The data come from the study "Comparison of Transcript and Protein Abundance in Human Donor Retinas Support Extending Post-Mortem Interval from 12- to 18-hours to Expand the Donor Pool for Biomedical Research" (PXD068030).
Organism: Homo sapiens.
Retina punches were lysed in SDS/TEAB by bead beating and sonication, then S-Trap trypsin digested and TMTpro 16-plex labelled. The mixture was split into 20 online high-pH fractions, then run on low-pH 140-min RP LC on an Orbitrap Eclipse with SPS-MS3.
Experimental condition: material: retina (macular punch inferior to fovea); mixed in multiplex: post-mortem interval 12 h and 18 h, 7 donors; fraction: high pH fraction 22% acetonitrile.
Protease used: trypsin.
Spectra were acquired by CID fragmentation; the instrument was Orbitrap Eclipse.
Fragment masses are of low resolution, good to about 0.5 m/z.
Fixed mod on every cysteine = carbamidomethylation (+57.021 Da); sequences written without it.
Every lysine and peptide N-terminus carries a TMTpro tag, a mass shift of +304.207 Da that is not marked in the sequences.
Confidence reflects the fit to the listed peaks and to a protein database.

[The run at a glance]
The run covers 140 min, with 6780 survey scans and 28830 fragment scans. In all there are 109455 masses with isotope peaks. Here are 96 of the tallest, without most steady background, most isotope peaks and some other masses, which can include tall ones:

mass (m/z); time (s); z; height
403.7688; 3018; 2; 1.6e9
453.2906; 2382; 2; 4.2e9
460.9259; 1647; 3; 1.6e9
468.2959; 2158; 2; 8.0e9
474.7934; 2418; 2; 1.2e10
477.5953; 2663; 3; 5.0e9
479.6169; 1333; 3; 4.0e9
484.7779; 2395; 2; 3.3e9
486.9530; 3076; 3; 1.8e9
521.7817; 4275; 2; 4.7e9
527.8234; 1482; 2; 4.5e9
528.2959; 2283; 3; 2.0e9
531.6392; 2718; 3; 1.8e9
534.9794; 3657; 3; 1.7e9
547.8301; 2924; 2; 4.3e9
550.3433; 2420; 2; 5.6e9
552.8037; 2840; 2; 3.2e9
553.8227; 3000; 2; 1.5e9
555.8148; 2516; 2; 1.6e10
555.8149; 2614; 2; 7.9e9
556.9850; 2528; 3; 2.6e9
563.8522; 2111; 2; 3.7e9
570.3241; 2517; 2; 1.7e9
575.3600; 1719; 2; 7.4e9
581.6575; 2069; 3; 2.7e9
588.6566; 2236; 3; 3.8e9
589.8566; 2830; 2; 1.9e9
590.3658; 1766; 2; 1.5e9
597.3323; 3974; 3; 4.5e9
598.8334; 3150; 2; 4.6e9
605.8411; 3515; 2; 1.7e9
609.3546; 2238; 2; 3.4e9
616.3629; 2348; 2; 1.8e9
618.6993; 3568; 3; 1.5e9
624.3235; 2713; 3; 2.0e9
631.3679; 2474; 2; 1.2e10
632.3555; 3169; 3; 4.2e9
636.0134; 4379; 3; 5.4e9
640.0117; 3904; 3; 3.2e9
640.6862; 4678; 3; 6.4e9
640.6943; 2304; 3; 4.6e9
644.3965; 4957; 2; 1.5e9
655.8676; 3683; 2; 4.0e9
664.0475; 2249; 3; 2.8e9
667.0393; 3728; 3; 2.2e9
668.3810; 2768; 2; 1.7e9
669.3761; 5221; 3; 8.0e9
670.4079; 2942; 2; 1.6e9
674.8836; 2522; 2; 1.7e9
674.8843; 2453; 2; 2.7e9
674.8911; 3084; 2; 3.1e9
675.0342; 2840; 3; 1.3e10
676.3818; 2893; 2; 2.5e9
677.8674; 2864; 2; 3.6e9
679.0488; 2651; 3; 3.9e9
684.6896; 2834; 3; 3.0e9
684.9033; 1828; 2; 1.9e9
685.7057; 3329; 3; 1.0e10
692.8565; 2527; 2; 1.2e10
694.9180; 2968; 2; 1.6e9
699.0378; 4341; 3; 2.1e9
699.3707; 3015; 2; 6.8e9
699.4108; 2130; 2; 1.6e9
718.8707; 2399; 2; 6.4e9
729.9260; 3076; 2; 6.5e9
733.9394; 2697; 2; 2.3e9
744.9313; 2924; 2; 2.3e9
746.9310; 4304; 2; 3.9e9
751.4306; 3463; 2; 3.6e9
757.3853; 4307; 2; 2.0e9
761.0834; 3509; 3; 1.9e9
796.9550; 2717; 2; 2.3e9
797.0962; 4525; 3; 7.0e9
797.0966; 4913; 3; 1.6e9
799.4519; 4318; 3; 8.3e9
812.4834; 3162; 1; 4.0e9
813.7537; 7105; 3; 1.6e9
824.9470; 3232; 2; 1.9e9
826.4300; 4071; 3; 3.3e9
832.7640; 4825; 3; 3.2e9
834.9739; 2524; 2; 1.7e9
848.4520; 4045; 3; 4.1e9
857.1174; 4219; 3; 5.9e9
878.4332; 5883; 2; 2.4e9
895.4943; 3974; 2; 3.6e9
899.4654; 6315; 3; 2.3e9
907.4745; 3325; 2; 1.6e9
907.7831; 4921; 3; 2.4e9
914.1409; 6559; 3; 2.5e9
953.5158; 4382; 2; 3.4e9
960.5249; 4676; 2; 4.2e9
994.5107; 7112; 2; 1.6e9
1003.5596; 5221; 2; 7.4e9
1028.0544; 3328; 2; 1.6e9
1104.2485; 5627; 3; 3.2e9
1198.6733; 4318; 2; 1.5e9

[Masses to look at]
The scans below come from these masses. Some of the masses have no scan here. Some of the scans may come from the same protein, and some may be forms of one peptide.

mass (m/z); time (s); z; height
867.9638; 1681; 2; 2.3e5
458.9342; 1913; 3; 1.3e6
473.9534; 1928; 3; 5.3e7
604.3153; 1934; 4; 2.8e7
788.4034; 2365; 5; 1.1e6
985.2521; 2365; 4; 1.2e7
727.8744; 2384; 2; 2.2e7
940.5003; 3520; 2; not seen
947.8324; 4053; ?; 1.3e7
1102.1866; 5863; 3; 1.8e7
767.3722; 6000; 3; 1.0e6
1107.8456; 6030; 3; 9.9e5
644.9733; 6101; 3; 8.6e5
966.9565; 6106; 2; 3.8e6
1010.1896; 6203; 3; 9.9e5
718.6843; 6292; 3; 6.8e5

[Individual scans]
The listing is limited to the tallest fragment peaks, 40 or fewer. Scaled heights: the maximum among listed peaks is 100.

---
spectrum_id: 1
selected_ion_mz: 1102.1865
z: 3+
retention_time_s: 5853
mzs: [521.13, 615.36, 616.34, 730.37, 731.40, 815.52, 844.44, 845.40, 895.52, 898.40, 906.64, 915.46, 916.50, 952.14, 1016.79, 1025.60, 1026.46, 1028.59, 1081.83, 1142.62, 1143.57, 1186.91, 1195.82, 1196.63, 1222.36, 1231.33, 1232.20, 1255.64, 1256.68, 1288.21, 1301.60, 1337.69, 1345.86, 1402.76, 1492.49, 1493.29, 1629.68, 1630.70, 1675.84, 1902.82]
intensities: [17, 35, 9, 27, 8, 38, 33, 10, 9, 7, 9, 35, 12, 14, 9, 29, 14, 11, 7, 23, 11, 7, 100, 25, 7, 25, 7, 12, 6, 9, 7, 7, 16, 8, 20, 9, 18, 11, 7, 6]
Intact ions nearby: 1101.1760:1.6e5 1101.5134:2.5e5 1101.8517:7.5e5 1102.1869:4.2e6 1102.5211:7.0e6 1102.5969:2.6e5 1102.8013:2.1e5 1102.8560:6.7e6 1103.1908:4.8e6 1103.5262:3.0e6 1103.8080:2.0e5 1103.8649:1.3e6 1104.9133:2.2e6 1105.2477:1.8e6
Likeliest peptide: SDFEENGSMDNVCLFLNLANDPTIER (0.90)
Marked peaks: y5 (615.36), y5 isotope (616.34), y6 (730.37), y6 isotope (731.40), b12++ (815.52), y7 (844.44), y7 isotope (845.40), b13++ (895.52), y8-NH3 (898.40), y8 (915.46), y8 isotope (916.50), b14++ (952.14), b15++ (1025.60), y9 (1028.59), b16++ (1081.83), y10 (1142.62), y10 isotope (1143.57), b18++ (1195.82), b19-H2O++ (1222.36), b19++ (1231.33), y11 (1255.64), y11 isotope (1256.68), b20++ (1288.21), b9 (1301.60), b21++ (1345.86), y12 (1402.76), b24-H2O++ (1492.49), b12 (1629.68), b12 isotope (1630.70), y14 (1675.84), b14 (1902.82)

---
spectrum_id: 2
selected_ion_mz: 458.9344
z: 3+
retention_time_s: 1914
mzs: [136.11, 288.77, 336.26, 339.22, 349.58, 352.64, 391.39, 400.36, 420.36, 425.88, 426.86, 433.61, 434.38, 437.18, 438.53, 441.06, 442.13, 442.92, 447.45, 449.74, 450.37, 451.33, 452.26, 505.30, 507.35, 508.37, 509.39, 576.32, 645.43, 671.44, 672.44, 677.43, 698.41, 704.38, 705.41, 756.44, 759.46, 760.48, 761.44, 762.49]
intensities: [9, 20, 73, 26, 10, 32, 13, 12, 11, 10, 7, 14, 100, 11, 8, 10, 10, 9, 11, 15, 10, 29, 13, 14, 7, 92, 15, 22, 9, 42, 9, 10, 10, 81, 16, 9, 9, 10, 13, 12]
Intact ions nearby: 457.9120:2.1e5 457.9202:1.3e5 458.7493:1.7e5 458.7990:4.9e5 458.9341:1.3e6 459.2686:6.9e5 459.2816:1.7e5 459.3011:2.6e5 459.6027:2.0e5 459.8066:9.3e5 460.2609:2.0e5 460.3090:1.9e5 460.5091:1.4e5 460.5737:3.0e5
Likeliest peptide: EAAQYGK (0.99)
Marked peaks: immonium Y (136.11), y3++ (336.26), b4++ (352.64), y4++ (400.36), b5++ (434.38), y1 (451.33), b2 (505.30), y2 (508.37), y2 isotope (509.39), b3 (576.32), y3 (671.44), y3 isotope (672.44), b4 (704.38), b4 isotope (705.41)

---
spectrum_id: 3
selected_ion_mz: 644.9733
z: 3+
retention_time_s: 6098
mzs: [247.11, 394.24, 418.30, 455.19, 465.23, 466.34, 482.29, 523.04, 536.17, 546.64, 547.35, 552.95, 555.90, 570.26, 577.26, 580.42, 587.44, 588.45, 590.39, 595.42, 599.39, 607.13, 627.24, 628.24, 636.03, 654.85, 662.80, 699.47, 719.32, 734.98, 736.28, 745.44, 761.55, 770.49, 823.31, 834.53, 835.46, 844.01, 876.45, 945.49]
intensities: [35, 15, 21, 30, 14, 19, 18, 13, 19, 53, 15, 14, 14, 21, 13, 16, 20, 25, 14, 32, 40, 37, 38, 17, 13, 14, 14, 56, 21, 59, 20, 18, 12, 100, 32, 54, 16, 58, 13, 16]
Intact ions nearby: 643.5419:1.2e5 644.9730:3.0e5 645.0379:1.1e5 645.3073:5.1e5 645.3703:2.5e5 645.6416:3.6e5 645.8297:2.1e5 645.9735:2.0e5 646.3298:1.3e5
Likeliest peptide: IPDDMSFSEAAAFPM (0.99)
Marked peaks: y2 (247.11), y3 (394.24), b1 (418.30), y4 (465.23), y5 (536.17), b7-H2O++ (546.64), b7++ (555.90), b8-H2O++ (590.39), b8++ (599.39), y6 (607.13), b9-H2O++ (654.85), b10++ (699.47), b11++ (734.98), y7 (736.28), b4 (745.44), b12-H2O++ (761.55), b12++ (770.49), y8 (823.31), b13++ (844.01), b5 (876.45), b6-H2O (945.49)

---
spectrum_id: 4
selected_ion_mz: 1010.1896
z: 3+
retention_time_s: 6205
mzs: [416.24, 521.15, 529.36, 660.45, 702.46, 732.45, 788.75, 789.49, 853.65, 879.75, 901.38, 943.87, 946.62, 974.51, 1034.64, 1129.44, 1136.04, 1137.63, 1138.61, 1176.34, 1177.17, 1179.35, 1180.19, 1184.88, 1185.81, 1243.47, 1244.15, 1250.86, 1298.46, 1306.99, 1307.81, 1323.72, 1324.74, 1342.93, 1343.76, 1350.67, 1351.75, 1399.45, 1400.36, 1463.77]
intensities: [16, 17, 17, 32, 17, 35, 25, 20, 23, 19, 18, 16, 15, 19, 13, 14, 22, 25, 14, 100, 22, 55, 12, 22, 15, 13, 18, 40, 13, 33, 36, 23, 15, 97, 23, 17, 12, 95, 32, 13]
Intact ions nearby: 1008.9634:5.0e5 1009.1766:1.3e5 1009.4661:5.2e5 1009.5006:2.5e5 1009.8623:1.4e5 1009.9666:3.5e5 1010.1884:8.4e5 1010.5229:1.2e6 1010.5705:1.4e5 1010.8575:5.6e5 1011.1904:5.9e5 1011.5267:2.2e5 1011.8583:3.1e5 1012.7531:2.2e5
Likeliest peptide: VVAQSTN(deam)SEEIIEGEYNTVMLAIGR (0.80)
Marked peaks: y4 (416.24), y5 (529.36), y6 (660.45), b4 (702.46), b11++ (732.45), b12++ (788.75), b5 (789.49), b13++ (853.65), b15++ (946.62), y9 (974.51), b18++ (1136.04), y10 (1137.63), y10 isotope (1138.61), b19-H2O++ (1176.34), b20++ (1250.86), b21++ (1306.99), y12 (1323.72), y12 isotope (1324.74), b22++ (1342.93), b10 (1350.67), b10 isotope (1351.75), b23++ (1399.45), b11 (1463.77)

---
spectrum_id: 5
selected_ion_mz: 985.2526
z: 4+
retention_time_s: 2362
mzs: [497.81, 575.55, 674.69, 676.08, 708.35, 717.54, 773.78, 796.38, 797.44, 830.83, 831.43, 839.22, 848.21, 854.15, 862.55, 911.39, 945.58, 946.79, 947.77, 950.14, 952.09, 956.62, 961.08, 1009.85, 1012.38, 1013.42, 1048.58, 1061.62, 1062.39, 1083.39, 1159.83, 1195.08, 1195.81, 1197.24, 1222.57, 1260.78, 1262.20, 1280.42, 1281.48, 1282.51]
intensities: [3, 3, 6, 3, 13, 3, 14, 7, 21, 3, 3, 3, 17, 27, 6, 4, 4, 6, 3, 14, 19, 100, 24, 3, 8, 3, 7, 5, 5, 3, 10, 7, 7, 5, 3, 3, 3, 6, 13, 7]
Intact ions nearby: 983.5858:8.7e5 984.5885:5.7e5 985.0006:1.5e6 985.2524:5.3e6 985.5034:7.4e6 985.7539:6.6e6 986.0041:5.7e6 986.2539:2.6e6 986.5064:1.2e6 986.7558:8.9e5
Likeliest peptide: QEKPAEKPAETPVATS(ph)PTATDSTSGDSSR (0.90)
Marked peaks: y8 (796.38), b14+++ (797.44), b7++ (862.55), y9 (911.39), precursor-H3PO4++++ (961.08), y10 (1012.38), y10 isotope (1013.42), b11++ (1061.62), y11 (1083.39), b13++ (1159.83), b14++ (1195.08), b16-H3PO4++ (1280.42), y13 (1281.48), y13 isotope (1282.51)

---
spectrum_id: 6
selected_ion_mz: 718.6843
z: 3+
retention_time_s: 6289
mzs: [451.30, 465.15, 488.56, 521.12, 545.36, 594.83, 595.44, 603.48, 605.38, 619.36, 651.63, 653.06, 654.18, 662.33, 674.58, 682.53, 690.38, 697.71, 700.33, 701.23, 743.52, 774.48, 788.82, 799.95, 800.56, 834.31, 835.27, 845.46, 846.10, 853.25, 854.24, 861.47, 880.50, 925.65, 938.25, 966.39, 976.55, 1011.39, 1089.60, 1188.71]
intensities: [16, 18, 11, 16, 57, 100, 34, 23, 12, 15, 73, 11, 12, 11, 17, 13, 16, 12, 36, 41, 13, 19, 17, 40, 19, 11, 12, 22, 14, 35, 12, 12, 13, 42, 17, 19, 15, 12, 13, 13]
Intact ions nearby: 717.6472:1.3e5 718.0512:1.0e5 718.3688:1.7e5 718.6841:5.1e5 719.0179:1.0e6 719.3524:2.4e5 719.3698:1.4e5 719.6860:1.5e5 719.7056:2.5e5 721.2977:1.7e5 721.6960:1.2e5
Likeliest peptide: ISAEGVDIVLDCLCGDN (0.90)
Marked peaks: y4 (465.15), b8++ (545.36), b9++ (594.83), b10++ (651.63), b12++ (788.82), y7-H2O (835.27), b13++ (845.46), y7 (853.25), y7 isotope (854.24), b6 (861.47), b14++ (925.65), y8 (966.39), b7 (976.55), b16++ (1011.39), b8 (1089.60), b9 (1188.71)

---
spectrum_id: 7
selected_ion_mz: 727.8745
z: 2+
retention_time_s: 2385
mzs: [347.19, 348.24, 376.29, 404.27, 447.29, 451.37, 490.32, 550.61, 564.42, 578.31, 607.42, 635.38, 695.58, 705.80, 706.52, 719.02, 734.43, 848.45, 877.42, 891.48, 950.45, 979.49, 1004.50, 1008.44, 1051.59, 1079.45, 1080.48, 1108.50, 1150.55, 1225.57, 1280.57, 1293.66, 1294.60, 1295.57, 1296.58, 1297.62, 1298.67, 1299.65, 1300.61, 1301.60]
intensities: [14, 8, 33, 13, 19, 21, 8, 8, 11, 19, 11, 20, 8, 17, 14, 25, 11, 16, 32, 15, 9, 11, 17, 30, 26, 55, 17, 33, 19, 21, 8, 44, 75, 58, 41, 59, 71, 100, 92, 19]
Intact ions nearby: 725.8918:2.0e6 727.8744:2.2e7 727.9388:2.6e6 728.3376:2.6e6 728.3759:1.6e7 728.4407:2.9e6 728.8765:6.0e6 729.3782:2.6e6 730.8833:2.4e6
Likeliest peptide: AAMGVNMETAR (0.99)
Marked peaks: y3 (347.19), b1 (376.29), b2 (447.29), b3 (578.31), y5 or a4 (607.42), b4 (635.38), precursor-H2O++ (719.02), b5 (734.43), b6 (848.45), y8 (877.42), b7 (979.49), y9 (1008.44), y10 (1079.45), y10 isotope (1080.48), b8 (1108.50), b10 (1280.57)

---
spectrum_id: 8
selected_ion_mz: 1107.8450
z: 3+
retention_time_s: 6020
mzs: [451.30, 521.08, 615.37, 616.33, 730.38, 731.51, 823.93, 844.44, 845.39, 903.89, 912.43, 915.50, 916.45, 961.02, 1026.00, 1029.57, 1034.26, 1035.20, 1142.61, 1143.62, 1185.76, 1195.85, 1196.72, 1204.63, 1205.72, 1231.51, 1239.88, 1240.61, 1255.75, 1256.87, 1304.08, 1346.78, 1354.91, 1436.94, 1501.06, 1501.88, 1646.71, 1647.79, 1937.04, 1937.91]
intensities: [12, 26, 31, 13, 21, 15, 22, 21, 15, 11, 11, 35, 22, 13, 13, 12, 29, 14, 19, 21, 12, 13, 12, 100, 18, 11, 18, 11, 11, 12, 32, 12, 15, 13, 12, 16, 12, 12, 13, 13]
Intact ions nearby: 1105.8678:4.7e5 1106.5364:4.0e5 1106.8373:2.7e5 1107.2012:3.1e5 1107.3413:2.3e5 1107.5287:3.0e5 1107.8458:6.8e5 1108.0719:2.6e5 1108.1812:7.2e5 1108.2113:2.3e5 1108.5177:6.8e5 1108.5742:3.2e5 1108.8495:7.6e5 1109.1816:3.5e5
Relative to scan 1, the neutral mass is about 16.98 Da heavier. Shared peaks include that scan's y5, y6, y7, y8, y10 and y11. Shifted by that mass, divided by the ion's charge: scan 1's b12 to 1646.71, b12++ to 823.93, b13++ to 903.89, b15++ to 1034.26, b19++ to 1239.88.
Likeliest peptide: SDFEEN(deam)GSM(ox)DNVCLFLNLANDPTIER (0.70) or SDFEENGSM(ox)DN(deam)VCLFLNLANDPTIER (0.20)
The peaks do not settle the modification site.
Marked peaks, taking the likeliest candidate: y5 (615.37), y5 isotope (616.33), y6 (730.38), b12++ (823.93), y7 (844.44), y7 isotope (845.39), b13++ (903.89), b5 (912.43), y8 (915.50), y8 isotope (916.45), b15++ (1034.26), y10 (1142.61), a8 (1143.62), b19++ (1239.88), y11 (1255.75), b12 (1646.71), b12 isotope (1647.79)

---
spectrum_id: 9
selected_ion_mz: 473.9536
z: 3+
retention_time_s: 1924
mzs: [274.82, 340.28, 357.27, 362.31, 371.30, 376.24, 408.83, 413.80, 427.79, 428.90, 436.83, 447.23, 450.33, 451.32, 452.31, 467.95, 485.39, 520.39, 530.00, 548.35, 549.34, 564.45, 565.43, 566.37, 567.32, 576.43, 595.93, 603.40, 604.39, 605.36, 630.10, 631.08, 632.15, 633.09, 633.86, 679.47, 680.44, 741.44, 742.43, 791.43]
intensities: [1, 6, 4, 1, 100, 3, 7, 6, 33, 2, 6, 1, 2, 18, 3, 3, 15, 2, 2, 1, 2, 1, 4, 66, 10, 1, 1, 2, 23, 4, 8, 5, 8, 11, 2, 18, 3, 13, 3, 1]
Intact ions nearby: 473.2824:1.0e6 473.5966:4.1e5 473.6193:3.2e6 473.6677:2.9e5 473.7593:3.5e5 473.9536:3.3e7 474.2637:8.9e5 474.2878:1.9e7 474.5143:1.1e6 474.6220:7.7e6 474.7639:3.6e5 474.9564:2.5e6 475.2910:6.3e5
Likeliest peptide: FAAFIDK (0.99)
Marked peaks: y3++ (340.28), b4++ (371.30), y4++ (413.80), b5++ (427.79), y1 (451.32), b1 (452.31), y2 (566.37), y2 isotope (567.32), y3 (679.47), y3 isotope (680.44), b4 (741.44), b4 isotope (742.43)

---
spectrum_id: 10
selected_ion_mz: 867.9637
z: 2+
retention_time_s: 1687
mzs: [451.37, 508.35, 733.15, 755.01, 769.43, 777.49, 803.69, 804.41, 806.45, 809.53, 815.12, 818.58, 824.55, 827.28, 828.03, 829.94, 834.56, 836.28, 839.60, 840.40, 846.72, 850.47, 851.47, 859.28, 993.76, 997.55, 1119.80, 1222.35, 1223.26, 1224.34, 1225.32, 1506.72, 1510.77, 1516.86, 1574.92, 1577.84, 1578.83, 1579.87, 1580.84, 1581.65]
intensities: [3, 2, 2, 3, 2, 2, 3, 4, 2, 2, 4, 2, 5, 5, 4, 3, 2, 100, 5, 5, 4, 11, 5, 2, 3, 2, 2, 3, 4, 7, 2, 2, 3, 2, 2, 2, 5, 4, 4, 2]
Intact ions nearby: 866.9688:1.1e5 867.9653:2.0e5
Likeliest peptide: GSSNM(ox)VTGETK (0.40)
Marked peaks: y1 (451.37), a3 (508.35), y5 (839.60), b7 (997.55)

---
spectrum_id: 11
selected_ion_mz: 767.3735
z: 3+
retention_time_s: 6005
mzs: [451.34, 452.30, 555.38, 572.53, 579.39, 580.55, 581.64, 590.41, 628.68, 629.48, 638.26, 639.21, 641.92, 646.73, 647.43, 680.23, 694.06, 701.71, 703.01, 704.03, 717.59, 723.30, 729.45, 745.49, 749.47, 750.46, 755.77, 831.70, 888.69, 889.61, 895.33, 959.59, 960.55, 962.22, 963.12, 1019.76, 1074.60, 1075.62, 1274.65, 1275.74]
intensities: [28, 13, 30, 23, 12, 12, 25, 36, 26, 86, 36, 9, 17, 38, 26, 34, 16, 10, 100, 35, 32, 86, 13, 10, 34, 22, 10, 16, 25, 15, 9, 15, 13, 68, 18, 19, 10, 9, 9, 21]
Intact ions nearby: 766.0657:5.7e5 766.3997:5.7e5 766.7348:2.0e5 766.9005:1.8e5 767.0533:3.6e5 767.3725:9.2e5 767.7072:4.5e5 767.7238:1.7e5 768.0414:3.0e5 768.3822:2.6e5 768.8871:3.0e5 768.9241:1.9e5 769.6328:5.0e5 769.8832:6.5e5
Likeliest peptide: NENLAAN(deam)FLLQQNFDED (0.20) or NEN(deam)LAANFLLQQNFDED (0.20) or N(deam)ENLAANFLLQQNFDED (0.15)
The peaks do not settle the modification site.
Marked peaks, taking the likeliest candidate: b8++ (590.41), b9++ (646.73), b12++ (831.70), b13++ (888.69), y7 (895.33), b14++ (962.22), b15++ (1019.76), b9-H2O (1274.65)

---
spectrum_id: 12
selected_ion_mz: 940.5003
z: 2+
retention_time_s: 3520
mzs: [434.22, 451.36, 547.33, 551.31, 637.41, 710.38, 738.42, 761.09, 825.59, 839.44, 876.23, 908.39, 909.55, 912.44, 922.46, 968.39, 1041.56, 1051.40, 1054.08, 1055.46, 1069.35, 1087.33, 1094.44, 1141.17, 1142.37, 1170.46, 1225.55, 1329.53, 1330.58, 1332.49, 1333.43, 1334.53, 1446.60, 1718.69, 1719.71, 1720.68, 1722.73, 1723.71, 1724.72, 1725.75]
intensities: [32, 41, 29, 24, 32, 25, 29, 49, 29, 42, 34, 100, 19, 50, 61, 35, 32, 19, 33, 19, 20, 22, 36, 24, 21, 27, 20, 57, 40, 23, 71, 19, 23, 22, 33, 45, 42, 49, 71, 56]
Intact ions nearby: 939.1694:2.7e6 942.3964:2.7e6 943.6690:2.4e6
Likeliest peptide: EIYEESSTWK (0.99)
Marked peaks: b1 (434.22), y1 (451.36), b2 (547.33), y2 (637.41), b3 (710.38), y3 (738.42), y4 (825.59), b4 (839.44), y5 (912.44), b5 (968.39), y6 (1041.56), b6 (1055.46), y7 (1170.46), b8-H2O (1225.55), y9 (1446.60)

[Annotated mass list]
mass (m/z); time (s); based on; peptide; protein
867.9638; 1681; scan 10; GSSNM(ox)VTGETK (only a guess); VAT1L, if the peptide is right
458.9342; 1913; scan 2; EAAQYGK; TXNRD1
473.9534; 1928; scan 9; FAAFIDK; KRT83 (or a close relative), a contaminant
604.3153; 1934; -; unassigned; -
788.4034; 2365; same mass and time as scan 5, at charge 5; QEKPAEKPAETPVATS(ph)PTATDSTSGDSSR; RAD23B
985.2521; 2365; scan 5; QEKPAEKPAETPVATS(ph)PTATDSTSGDSSR; RAD23B
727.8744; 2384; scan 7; AAMGVNMETAR; ATP6V1B2 (or a close relative)
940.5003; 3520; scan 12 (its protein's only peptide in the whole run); EIYEESSTWK; MOCS2 (rests on one peptide)
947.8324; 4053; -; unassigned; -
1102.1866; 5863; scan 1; SDFEENGSMDNVCLFLNLANDPTIER; ATP6V1B2
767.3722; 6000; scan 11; NENLAAN(deam)FLLQQNFDED (only a guess); RAD23B, if the peptide is right
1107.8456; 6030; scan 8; SDFEEN(deam)GSM(ox)DNVCLFLNLANDPTIER (site uncertain); ATP6V1B2
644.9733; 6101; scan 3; IPDDMSFSEAAAFPM; VAT1L
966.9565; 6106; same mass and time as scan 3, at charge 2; IPDDMSFSEAAAFPM; VAT1L
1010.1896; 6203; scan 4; VVAQSTN(deam)SEEIIEGEYNTVMLAIGR (uncertain); TXNRD1, if the peptide is right
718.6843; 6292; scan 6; ISAEGVDIVLDCLCGDN; VAT1L

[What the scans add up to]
- Scans 1, 7 and 8: 2 peptides of V-type proton ATPase subunit B, brain isoform (ATP6V1B2, P21281). These scans cover residues 232-242 and 246-271 of its 511 residues. 1 of the peptides could also come from a close relative.
- Scans 3 and 6: 2 peptides of Synaptic vesicle membrane protein VAT-1 homolog-like (VAT1L, Q9HCJ6). These scans cover residues 149-163 and 242-258 of its 419 residues. Scan 10 may belong here too.